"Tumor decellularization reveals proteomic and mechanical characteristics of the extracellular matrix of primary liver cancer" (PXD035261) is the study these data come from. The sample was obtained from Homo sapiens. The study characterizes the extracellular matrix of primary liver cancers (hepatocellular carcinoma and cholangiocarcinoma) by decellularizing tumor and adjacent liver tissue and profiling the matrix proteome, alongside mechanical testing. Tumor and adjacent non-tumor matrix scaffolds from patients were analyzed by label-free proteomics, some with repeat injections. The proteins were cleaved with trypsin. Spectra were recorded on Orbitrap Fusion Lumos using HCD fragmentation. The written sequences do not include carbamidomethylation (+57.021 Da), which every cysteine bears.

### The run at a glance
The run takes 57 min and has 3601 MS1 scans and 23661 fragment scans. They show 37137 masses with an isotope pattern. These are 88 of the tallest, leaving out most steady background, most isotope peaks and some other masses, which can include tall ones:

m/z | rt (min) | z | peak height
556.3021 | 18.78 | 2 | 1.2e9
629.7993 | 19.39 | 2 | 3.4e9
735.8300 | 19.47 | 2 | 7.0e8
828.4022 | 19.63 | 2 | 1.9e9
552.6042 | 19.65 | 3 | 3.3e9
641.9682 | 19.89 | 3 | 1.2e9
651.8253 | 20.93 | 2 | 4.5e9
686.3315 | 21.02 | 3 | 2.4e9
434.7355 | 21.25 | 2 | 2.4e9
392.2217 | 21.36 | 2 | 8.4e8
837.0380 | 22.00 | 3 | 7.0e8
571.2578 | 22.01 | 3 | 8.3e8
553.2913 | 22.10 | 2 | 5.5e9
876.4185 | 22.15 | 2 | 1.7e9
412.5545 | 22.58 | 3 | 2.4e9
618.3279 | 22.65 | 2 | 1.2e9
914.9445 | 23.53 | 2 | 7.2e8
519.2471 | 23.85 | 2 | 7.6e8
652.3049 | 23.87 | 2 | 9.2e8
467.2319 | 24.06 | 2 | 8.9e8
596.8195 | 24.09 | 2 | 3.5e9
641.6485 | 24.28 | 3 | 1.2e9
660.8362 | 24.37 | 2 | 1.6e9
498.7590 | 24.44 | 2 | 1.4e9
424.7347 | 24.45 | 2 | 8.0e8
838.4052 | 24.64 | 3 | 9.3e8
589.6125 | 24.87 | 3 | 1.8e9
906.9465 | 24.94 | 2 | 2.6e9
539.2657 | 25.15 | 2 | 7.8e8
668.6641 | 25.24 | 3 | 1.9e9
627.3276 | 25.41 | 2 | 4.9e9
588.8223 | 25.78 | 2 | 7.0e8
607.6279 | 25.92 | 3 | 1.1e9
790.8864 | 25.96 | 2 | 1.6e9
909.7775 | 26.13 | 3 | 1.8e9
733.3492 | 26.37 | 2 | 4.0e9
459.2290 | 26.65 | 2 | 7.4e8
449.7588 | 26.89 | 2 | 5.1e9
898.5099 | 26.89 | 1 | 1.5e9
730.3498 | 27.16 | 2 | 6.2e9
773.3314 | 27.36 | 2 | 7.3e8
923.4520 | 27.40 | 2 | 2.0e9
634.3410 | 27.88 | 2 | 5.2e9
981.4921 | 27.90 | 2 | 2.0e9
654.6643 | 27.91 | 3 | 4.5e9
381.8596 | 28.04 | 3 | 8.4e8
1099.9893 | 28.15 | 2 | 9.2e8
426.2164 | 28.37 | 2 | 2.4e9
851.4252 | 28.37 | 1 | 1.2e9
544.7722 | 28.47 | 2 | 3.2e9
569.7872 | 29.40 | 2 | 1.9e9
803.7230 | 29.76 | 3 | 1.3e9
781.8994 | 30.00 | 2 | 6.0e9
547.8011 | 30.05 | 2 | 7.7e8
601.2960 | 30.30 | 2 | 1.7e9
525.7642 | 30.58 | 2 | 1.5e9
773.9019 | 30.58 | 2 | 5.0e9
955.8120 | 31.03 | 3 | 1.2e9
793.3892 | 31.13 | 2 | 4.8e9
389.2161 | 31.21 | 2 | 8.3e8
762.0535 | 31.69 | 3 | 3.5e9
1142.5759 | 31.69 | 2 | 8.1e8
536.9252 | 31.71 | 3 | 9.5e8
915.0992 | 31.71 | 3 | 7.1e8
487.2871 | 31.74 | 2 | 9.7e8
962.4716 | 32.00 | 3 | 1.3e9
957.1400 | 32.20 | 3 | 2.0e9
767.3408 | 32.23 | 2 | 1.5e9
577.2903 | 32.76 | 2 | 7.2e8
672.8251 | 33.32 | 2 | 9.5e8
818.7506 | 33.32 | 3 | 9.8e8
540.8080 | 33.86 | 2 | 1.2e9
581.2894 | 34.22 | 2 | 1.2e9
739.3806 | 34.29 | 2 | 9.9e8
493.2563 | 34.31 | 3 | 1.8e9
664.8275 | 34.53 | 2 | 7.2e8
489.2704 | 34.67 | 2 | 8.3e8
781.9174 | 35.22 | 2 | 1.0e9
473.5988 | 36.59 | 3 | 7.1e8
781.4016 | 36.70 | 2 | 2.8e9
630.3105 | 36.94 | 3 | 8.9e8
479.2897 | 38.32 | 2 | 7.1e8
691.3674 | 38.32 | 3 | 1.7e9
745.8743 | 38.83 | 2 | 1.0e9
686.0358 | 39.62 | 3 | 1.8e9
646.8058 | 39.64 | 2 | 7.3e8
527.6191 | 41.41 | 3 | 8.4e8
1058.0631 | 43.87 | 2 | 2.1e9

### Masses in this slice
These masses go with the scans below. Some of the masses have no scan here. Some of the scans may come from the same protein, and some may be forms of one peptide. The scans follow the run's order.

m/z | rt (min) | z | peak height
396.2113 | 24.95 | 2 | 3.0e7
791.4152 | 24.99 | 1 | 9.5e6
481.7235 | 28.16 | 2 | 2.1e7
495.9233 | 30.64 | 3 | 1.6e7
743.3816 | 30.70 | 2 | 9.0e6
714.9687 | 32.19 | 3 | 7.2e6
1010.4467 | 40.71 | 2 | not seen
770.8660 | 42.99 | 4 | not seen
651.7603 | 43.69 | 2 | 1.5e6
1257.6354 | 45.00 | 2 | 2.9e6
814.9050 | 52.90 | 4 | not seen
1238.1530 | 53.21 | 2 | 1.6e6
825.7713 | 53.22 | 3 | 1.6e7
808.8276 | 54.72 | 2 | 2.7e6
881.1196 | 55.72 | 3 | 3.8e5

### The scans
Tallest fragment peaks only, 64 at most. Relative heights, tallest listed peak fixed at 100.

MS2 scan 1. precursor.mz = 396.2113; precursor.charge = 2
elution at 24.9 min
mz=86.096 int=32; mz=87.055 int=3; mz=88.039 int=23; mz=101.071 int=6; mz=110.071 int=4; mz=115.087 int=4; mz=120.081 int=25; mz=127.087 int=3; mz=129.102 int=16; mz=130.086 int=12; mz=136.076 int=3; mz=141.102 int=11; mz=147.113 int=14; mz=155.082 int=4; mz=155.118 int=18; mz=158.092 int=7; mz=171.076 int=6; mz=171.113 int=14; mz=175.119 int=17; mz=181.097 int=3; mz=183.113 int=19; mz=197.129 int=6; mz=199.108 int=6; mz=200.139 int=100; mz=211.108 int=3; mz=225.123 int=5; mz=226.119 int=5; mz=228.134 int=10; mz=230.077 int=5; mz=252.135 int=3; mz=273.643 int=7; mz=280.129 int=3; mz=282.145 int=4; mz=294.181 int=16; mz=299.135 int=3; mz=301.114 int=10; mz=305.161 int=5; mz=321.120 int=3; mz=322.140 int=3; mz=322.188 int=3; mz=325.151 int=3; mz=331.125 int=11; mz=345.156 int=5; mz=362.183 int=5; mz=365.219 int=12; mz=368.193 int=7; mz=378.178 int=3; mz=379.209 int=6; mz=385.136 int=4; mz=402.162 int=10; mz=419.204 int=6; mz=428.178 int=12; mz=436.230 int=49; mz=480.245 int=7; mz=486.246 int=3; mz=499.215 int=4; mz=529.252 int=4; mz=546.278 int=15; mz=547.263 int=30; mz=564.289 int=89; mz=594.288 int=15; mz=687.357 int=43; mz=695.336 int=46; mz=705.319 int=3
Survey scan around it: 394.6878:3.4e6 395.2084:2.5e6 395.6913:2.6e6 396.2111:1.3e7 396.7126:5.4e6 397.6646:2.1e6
Ion assignments: 86.10: imm(L/I); 87.06: a1+; 101.07: imm(Q); 120.08: imm(F); 158.09: y1-NH3+; 175.12: y1+; 200.14: a2+; 211.11: b2-NH3+; 228.13: b2+; 305.16: y2-NH3+; 322.19: y2+; 362.18: y3-NH3+; 379.21: y3+; 419.20: y4-NH3+; 436.23: y4+; 547.26: y5-NH3+; 564.29: y5+
Candidate peptides:
#1 NIQGGFR [0.99]
Source protein: Fibulin-1 (FBLN1, P23142)

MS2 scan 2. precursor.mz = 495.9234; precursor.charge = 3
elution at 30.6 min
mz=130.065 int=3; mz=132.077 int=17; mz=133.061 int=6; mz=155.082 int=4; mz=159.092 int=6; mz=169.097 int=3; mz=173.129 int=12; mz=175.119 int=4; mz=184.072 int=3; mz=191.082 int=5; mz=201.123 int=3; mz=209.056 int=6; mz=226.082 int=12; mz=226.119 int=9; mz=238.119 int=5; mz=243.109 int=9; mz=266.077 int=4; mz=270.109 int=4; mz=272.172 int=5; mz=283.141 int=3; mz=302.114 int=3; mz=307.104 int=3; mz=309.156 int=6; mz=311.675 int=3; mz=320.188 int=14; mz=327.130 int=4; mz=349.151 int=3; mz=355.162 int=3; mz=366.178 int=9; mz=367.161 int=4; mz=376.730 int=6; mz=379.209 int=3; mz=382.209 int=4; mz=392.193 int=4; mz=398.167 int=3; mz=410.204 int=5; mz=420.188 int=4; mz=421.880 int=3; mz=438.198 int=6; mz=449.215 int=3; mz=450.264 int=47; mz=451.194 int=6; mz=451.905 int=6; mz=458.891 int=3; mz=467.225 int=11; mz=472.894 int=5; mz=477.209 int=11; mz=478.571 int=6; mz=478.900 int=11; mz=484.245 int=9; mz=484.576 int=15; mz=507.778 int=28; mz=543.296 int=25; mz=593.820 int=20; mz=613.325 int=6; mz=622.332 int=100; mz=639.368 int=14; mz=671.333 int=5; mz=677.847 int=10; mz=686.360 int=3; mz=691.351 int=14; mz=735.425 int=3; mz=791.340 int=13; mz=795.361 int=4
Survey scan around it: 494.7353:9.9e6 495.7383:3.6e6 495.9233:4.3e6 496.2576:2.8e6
Ion assignments: 175.12: y1+; 226.08: b2-NH3+; 243.11: b2+; 272.17: y2+; 311.68: y5-NH3++; 320.19: y5++; 376.73: y6++; 450.26: y7++; 507.78: y8++; 543.30: y9++; 593.82: y10++; 613.33: y11-H2O++; 622.33: y11++; 639.37: y5+; 677.85: y12-NH3++; 686.36: y12++; 735.43: y6-NH3+
Candidate peptides:
#1 NQGTADFLPNRPR [0.99]
Source protein: Lysyl oxidase homolog 1 (LOXL1, Q08397)

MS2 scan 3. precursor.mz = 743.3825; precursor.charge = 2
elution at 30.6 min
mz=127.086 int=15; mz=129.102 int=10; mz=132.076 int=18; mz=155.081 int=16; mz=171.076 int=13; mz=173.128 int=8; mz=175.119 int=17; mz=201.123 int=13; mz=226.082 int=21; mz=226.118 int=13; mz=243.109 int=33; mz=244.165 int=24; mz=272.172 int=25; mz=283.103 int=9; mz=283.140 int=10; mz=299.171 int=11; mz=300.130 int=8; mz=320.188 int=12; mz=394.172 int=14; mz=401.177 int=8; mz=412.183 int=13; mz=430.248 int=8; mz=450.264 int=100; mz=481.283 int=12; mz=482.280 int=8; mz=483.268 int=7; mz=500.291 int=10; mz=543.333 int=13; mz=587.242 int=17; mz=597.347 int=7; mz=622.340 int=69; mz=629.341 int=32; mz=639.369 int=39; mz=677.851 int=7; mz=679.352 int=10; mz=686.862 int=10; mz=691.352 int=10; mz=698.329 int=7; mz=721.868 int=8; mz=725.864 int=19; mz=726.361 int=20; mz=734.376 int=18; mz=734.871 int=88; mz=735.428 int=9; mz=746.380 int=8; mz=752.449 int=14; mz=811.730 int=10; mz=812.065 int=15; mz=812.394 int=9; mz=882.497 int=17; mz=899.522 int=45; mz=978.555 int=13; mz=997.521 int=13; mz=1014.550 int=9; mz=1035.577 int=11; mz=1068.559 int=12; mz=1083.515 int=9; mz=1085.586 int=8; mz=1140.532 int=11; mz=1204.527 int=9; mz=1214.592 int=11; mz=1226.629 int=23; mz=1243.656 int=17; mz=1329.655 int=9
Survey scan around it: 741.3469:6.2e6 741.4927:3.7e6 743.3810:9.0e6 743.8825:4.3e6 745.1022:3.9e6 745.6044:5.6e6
Same neutral mass as scan 2, in a different charge state and at about the same time. Shared peaks include scan 2's b2+, y1+, y2+, y5+ and y7++.
Ion assignments: 175.12: y1+; 226.08: b2-NH3+; 243.11: b2+; 272.17: y2+; 283.10: b3-NH3+; 300.13: b3+; 401.18: b4+; 450.26: y7++; 587.24: b6+; 639.37: y5+; 677.85: y12-NH3++; 734.38: parent-H2O++; 734.87: parent-NH3++; 735.43: y6-NH3+; 752.45: y6+; 882.50: y7-NH3+; 899.52: y7+; 997.52: y8-NH3+; 1014.55: y8+; 1068.56: y9-NH3+; 1085.59: y9+; 1214.59: b11+; 1226.63: y11-NH3+; 1243.66: y11+
Candidate peptides:
#1 NQGTADFLPNRPR [0.99]
Source protein: Lysyl oxidase homolog 1 (LOXL1, Q08397)

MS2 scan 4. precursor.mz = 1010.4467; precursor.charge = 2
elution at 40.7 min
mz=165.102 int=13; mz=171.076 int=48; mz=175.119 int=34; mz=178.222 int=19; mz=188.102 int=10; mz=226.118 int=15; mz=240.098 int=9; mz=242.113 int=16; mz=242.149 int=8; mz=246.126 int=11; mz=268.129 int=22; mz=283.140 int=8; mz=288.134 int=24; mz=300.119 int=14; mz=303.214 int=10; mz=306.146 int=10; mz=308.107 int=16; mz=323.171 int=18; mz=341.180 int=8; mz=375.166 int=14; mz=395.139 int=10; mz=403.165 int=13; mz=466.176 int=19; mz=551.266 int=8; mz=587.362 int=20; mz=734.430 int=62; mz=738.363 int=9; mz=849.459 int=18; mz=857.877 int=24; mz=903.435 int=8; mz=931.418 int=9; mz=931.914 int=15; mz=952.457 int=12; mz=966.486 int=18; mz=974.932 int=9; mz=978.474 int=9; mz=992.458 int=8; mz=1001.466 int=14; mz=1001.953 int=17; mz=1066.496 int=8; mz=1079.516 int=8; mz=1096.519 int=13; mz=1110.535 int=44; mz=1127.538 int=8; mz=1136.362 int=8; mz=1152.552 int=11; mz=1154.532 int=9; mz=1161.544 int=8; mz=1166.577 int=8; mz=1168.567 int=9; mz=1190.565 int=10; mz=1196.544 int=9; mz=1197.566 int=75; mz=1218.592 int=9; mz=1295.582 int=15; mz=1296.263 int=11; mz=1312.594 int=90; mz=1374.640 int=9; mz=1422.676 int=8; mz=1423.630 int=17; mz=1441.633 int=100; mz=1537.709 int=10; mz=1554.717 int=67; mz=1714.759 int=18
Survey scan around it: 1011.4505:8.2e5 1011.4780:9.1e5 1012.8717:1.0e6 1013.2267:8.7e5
Ion assignments: 175.12: y1+; 288.13: b3-H2O+; 303.21: y2+; 306.15: b3+; 308.11: int. FC; 395.14: int. SFC; 403.17: int. CLE; 466.18: b4+; 587.36: y5+; 734.43: y6+; 849.46: y7+; 857.88: y14++; 931.42: y15++; 931.91: y15++ isotope; 974.93: y16++; 992.46: y8-NH3+; 1110.54: y9+; 1197.57: y10+; 1312.59: y11+; 1423.63: y12-H2O+; 1441.63: y12+; 1537.71: y13-NH3+; 1554.72: y13+; 1714.76: y14+
Candidate peptides:
#1 ASFCLEDSTCDFGNLKR [0.99]
Source protein: Lysyl oxidase homolog 1 (LOXL1, Q08397)

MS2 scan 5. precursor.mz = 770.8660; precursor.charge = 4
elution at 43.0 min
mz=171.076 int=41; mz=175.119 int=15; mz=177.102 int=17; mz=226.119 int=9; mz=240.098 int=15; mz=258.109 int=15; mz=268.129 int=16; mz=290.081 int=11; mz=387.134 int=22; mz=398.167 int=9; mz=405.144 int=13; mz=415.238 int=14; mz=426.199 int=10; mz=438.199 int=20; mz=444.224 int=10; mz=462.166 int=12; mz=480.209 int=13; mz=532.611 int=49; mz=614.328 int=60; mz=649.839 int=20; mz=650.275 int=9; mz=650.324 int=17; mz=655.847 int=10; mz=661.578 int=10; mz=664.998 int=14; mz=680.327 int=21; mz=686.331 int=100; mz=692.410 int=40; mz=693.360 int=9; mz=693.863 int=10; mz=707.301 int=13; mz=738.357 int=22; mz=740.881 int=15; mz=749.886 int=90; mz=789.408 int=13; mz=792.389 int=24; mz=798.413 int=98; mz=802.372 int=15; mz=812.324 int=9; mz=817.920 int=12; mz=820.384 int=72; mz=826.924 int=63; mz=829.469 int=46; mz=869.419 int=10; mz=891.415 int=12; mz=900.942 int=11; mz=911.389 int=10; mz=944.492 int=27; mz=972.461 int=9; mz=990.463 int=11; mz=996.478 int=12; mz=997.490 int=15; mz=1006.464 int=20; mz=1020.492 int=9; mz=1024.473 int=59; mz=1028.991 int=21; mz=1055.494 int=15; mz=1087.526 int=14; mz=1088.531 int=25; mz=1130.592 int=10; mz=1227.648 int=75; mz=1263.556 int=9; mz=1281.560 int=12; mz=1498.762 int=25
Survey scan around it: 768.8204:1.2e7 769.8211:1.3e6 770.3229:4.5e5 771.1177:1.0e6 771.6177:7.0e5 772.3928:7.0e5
Ion assignments: 171.08: int. P[Oxidation]G; 175.12: y1+; 177.10: a2+; 240.10: int. P[Oxidation]GS-H2O; 258.11: int. P[Oxidation]GS; 268.13: int. P[Oxidation]GP; 405.14: int. P[Oxidation]GSM[Oxidation]; 415.24: y7++; 438.20: int. P[Oxidation]GPP[Oxidation]G; 462.17: int. P[Oxidation]GSM[Oxidation]G; 480.21: int. PP[Oxidation]GPD; 532.61: y15+++; 614.33: y11++; 655.85: y12-H2O++; 686.33: y20+++; 692.41: y6+; 693.36: y13++; 693.86: y13++ isotope; 740.88: y14-H2O++; 749.89: y14++; 789.41: y15-H2O++; 798.41: y15++; 817.92: y16-H2O++; 826.92: y16++; 829.47: y7+; 911.39: b10+; 944.49: y8+; 972.46: y19++; 996.48: a11+; 1006.46: b11-H2O+; 1024.47: b11+; 1028.99: y20++; 1130.59: y10+; 1227.65: y11+; 1263.56: b14-H2O+; 1498.76: y14+
Candidate peptides:
#1 GFP[Oxidation]GPP[Oxidation]GPDGLP[Oxidation]GSM[Oxidation]GPP[Oxidation]GTPSVDHGFLVTR [0.30]
#2 none of these [0.70]
Source protein: Collagen alpha-1(IV) chain (COL4A1, P02462), if the peptide is right

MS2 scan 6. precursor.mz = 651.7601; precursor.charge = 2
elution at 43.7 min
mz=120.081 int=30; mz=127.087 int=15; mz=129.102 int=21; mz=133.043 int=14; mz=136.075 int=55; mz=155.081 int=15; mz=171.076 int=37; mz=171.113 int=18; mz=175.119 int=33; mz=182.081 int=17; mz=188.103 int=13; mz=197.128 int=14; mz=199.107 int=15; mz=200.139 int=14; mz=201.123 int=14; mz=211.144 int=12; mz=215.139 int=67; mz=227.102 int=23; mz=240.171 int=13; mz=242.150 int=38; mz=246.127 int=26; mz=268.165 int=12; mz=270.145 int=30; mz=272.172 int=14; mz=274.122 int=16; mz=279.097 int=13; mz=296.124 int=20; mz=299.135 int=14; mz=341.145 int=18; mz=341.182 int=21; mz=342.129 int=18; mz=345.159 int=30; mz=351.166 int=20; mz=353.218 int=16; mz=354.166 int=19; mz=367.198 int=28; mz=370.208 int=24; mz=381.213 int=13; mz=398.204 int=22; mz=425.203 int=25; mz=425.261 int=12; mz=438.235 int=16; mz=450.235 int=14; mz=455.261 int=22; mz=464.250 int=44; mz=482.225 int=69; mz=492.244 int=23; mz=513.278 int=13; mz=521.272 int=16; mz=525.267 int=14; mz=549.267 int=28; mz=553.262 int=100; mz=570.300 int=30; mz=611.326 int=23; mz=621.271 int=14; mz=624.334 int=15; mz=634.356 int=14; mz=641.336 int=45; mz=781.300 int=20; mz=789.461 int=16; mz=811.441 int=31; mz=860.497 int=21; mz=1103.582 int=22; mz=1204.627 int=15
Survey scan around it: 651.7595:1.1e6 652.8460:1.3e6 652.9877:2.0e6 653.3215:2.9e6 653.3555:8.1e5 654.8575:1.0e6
Ion assignments: 120.08: imm(F); 133.04: a1+; 136.08: imm(Y); 182.08: y1+; 246.13: a2+; 274.12: b2+; 279.10: y2-NH3+; 296.12: y2+; 345.16: b3+; 621.27: b5+; 781.30: b6+
Candidate peptides:
#1 CLAFECPENY [0.85]
#2 none of these [0.15]
Source protein: Fibulin-1 (FBLN1, P23142)

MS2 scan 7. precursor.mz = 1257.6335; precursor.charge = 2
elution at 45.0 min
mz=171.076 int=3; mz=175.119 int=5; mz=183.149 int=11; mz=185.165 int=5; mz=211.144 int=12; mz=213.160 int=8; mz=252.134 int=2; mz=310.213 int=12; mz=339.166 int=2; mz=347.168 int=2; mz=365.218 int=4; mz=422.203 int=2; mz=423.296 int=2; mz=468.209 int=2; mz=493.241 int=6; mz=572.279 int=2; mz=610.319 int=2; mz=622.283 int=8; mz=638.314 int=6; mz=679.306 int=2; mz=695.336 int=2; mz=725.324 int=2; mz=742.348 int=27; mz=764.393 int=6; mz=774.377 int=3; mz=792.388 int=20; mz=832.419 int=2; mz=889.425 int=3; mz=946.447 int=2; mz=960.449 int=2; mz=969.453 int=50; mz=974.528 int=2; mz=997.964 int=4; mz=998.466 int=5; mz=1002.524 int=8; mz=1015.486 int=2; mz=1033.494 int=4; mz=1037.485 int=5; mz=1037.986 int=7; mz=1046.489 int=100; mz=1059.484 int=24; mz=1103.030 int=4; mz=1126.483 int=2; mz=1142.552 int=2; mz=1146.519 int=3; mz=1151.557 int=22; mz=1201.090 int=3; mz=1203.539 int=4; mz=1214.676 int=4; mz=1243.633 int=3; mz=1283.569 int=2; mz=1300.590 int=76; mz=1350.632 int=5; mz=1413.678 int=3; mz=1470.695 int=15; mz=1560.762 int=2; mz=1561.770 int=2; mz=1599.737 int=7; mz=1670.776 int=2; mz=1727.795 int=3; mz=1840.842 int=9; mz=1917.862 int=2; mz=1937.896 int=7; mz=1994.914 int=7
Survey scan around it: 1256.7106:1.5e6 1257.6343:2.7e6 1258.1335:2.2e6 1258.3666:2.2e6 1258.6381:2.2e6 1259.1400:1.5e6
Ion assignments: 171.08: int. P[Oxidation]G; 175.12: y1+; 183.15: int. PL-CO; 185.17: a2+; 211.14: int. PL; 213.16: b2+; 252.13: int. PGP; 310.21: b3+; 339.17: int. PP[Oxidation]GA; 347.17: y3+; 365.22: int. PLPG; 422.20: int. PGPP[Oxidation]G; 423.30: b4+; 468.21: int. PP[Oxidation]GAE; 493.24: int. PGPP[Oxidation]GA; 572.28: y5+; 725.32: y7-NH3+; 742.35: y7+; 960.45: y20-H2O++; 969.45: y20++; 997.96: y21++; 998.47: y21++ isotope; 1037.49: y22-H2O++; 1037.99: y22-NH3++; 1046.49: y22++; 1059.48: y10+; 1103.03: y23++; 1142.55: y24-H2O++; 1146.52: y11+; 1151.56: y24++; 1201.09: y25++; 1203.54: y12+; 1214.68: b13+; 1283.57: y13-NH3+; 1300.59: y13+; 1413.68: y14+; 1470.70: y15+; 1599.74: y16+; 1670.78: y17+; 1727.80: y18+; 1840.84: y19+; 1937.90: y20+; 1994.91: y21+
Candidate peptides:
#1 IVPLPGPP[Oxidation]GAEGLPGSP[Oxidation]GFP[Oxidation]GPQGDR [0.75]
#2 none of these [0.25]
Source protein: Collagen alpha-1(IV) chain (COL4A1, P02462), if the peptide is right

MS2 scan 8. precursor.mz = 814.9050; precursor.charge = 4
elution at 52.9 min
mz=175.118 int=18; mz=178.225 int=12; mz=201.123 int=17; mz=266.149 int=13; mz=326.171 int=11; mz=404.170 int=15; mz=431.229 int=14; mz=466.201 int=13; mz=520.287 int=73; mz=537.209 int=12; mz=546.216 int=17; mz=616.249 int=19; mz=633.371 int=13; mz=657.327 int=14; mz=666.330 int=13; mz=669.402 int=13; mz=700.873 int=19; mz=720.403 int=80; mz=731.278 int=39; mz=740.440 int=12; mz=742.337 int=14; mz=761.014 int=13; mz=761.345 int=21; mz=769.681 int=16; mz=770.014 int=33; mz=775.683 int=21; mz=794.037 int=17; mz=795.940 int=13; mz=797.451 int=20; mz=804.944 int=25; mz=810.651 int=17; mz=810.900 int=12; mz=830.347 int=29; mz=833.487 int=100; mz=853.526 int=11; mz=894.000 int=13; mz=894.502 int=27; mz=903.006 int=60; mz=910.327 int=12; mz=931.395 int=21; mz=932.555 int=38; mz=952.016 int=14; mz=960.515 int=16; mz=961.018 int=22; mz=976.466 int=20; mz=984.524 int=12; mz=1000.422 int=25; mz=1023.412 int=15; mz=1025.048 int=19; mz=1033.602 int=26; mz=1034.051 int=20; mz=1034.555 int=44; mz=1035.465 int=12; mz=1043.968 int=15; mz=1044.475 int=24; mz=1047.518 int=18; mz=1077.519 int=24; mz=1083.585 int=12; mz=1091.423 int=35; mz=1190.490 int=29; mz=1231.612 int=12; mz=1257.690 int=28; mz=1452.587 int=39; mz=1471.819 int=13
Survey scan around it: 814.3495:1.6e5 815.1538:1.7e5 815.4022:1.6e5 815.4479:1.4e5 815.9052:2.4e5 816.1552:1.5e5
Ion assignments: 175.12: y1+; 201.12: int. VT; 404.17: b3+; 466.20: b8++; 520.29: y4+; 537.21: b9-H2O++; 546.22: b9++; 616.25: b5+; 633.37: y5+; 720.40: y6+; 731.28: b6+; 775.68: b20+++; 795.94: y14-H2O++; 804.94: y14++; 810.65: parent-NH3++++; 810.90: parent-NH3++++ isotope; 830.35: b7+; 833.49: y7+; 894.00: y16-H2O++; 894.50: y16-H2O++ isotope; 903.01: y16++; 931.40: b8+; 932.56: y8+; 960.52: y17++; 961.02: y17++ isotope; 1025.05: y18-H2O++; 1033.60: y9+; 1034.05: y18++; 1034.56: y18++ isotope; 1043.97: b18++; 1044.48: b18++ isotope; 1083.59: y19++; 1091.42: b9+; 1190.49: b10+; 1257.69: y11+; 1452.59: b12+; 1471.82: y13+
Candidate peptides:
#1 SCRPN[Deamidated]DVTCVFDPVHTISHTVISLPTFR [0.98]
Source protein: Fibulin-1 (FBLN1, P23142)

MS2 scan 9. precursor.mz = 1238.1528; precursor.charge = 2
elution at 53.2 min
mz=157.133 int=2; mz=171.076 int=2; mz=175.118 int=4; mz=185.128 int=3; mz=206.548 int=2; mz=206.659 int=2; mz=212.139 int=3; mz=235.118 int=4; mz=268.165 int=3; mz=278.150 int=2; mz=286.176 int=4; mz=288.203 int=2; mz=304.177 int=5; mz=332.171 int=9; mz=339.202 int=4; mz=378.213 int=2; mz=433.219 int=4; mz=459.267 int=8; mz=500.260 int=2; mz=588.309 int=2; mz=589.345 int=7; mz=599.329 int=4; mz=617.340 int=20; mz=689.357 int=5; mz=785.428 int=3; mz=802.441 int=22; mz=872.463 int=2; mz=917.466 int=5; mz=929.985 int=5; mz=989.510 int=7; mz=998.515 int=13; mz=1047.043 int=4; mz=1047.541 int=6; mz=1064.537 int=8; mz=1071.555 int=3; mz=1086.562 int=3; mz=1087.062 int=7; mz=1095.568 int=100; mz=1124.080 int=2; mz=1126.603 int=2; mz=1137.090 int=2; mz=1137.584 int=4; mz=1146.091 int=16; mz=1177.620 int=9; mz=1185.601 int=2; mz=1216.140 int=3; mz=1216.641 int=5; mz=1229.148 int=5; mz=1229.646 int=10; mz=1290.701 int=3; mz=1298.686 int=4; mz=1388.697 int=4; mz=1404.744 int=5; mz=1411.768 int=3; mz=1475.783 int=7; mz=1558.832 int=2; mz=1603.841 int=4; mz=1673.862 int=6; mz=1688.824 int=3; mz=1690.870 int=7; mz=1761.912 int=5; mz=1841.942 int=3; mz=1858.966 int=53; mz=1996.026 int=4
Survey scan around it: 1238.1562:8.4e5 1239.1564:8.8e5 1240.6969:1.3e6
Ion assignments: 157.13: a2+; 175.12: y1+; 185.13: b2+; 235.12: int. PH; 268.17: b3-H2O+; 286.18: b3+; 288.20: y2+; 332.17: int. PPH; 433.22: int. TPPH; 459.27: y4+; 500.26: int. PPHPA; 588.31: y5+; 589.35: a6+; 599.33: b6-H2O+; 617.34: b6+; 689.36: y6+; 785.43: b8+; 802.44: y7+; 872.46: b9+; 917.47: y8+; 929.99: y17++; 989.51: y18-H2O++; 998.52: y18++; 1047.04: y19++; 1047.54: y19++ isotope; 1064.54: y9+; 1071.56: b11+; 1086.56: y20-H2O++; 1087.06: y20-NH3++; 1095.57: y20++; 1137.09: y21-H2O++; 1137.58: y21-NH3++; 1146.09: y21++; 1177.62: y10+; 1185.60: b12+; 1229.15: parent-H2O++; 1229.65: parent-NH3++; 1290.70: y11+; 1298.69: b13+; 1404.74: y12+; 1411.77: b14+; 1475.78: y13+; 1558.83: b15+; 1603.84: y14+; 1673.86: b16+; 1690.87: y15+; 1761.91: y16+; 1841.94: y17-NH3+; 1858.97: y17+; 1996.03: y18+
Candidate peptides:
#1 AITPPHPASQANIIFDITEGNLR [0.99]
Source protein: Fibulin-1 (FBLN1, P23142)

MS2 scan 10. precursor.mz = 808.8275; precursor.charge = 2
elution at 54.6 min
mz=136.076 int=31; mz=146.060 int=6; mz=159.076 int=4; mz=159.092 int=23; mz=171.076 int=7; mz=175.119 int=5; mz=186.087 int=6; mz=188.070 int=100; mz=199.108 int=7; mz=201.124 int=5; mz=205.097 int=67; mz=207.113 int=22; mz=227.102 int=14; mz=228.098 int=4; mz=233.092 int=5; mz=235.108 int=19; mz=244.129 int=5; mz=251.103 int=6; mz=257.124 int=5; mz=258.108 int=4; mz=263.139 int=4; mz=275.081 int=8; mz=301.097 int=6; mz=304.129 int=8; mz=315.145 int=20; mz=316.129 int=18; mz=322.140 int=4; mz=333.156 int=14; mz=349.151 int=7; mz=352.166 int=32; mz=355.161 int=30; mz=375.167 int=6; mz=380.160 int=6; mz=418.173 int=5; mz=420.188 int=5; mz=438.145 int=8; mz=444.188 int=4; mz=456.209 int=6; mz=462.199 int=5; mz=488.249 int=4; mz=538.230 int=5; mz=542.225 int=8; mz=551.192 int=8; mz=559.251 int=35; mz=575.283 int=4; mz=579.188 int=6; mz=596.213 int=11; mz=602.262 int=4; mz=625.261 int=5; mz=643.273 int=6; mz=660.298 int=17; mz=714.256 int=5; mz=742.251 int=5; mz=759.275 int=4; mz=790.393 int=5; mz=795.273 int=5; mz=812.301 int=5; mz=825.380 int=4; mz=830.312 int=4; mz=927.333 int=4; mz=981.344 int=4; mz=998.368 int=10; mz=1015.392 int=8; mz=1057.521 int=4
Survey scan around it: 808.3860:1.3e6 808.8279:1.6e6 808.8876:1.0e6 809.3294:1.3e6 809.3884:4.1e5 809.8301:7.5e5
Ion assignments: 136.08: imm(Y); 159.08: b2+; 159.09: imm(W); 205.10: y1+; 257.12: int. ANA; 301.10: b3-H2O+; 304.13: int. AYS-H2O; 322.14: int. AYS; 349.15: int. YAN; 352.17: y2+; 420.19: int. YANA; 438.15: int. CNY; 579.19: b5-NH3+; 596.21: b5+; 602.26: y4+; 742.25: b6-NH3+; 759.28: b6+; 812.30: b7-H2O+; 830.31: b7+; 927.33: b8-NH3+; 998.37: b9-NH3+; 1015.39: b9+
Candidate peptides:
#1 GTCNYYANAYSFW [0.99]
Source protein: Collagen alpha-1(IV) chain (COL4A1, P02462)

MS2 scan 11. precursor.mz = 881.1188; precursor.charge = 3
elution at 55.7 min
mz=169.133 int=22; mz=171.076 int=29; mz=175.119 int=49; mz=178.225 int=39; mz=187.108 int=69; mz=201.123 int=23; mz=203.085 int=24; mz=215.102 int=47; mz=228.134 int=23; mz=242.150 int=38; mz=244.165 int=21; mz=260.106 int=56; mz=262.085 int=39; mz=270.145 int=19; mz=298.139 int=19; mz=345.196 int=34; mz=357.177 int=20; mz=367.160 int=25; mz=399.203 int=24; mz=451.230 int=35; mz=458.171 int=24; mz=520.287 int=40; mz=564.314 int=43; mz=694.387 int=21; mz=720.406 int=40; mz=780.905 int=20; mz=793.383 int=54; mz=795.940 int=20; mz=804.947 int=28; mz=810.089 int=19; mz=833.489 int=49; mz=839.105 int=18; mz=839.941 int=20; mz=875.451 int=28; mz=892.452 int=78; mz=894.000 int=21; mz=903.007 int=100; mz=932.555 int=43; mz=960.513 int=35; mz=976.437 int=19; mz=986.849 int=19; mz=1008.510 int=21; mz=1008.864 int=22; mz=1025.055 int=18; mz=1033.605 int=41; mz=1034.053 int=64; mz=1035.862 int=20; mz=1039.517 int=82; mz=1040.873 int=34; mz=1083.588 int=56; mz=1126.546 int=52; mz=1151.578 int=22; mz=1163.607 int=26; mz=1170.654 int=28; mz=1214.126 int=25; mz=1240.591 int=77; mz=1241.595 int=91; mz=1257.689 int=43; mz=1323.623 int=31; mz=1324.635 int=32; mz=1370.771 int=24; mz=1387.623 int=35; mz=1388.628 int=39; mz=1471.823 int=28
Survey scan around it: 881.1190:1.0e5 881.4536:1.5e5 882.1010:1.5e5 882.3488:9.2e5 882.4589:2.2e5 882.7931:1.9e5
Compared with scan 8, the neutral mass is about 615.26 Da lighter. The peaks in common include scan 8's y9+, y11+, y13+, y14++, y16++, y17++, y18++ and y19++.
Ion assignments: 175.12: y1+; 187.11: a2+; 201.12: int. VT; 215.10: b2+; 260.11: int. CV; 262.09: int. TC; 298.14: b3-H2O+; 458.17: b4-H2O+; 520.29: y4+; 720.41: y6+; 795.94: y14-H2O++; 804.95: y14++; 833.49: y7+; 875.45: parent-NH3+++; 894.00: y16-H2O++; 903.01: y16++; 932.56: y8+; 960.51: y17++; 1025.06: y18-H2O++; 1033.61: y9+; 1034.05: y18++; 1083.59: y19++; 1151.58: b21-H2O++; 1163.61: y20++; 1170.65: y10+; 1214.13: y21++; 1257.69: y11+; 1370.77: y12+; 1471.82: y13+
Candidate peptides:
#1 DVTCVFDPVHTISHTVISLPTFR [0.99]
Source protein: Fibulin-1 (FBLN1, P23142)

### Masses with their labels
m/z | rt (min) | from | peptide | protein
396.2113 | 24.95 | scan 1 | NIQGGFR | FBLN1
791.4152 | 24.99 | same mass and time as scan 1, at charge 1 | NIQGGFR | FBLN1
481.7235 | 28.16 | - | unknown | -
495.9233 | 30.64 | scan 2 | NQGTADFLPNRPR | LOXL1
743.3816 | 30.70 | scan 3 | NQGTADFLPNRPR | LOXL1
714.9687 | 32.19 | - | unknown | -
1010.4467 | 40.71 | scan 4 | ASFCLEDSTCDFGNLKR | LOXL1
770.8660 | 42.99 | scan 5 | GFP[Oxidation]GPP[Oxidation]GPDGLP[Oxidation]GSM[Oxidation]GPP[Oxidation]GTPSVDHGFLVTR (only a guess) | COL4A1, if the peptide is right
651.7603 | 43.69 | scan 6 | CLAFECPENY | FBLN1
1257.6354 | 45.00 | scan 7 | IVPLPGPP[Oxidation]GAEGLPGSP[Oxidation]GFP[Oxidation]GPQGDR (uncertain) | COL4A1, if the peptide is right
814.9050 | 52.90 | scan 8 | SCRPN[Deamidated]DVTCVFDPVHTISHTVISLPTFR | FBLN1
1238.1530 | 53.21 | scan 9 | AITPPHPASQANIIFDITEGNLR | FBLN1
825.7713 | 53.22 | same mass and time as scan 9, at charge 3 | AITPPHPASQANIIFDITEGNLR | FBLN1
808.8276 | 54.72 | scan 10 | GTCNYYANAYSFW | COL4A1
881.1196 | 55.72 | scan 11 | DVTCVFDPVHTISHTVISLPTFR | FBLN1

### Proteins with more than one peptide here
- Scans 1, 6, 8, 9 and 11: 5 peptides of Fibulin-1 (FBLN1, P23142). These scans cover residues 544-560, 580-607 and 620-642 of its 703 residues.
- Scans 2, 3 and 4: 2 peptides of Lysyl oxidase homolog 1 (LOXL1, Q08397). These scans cover residues 428-440 and 478-494 of its 574 residues.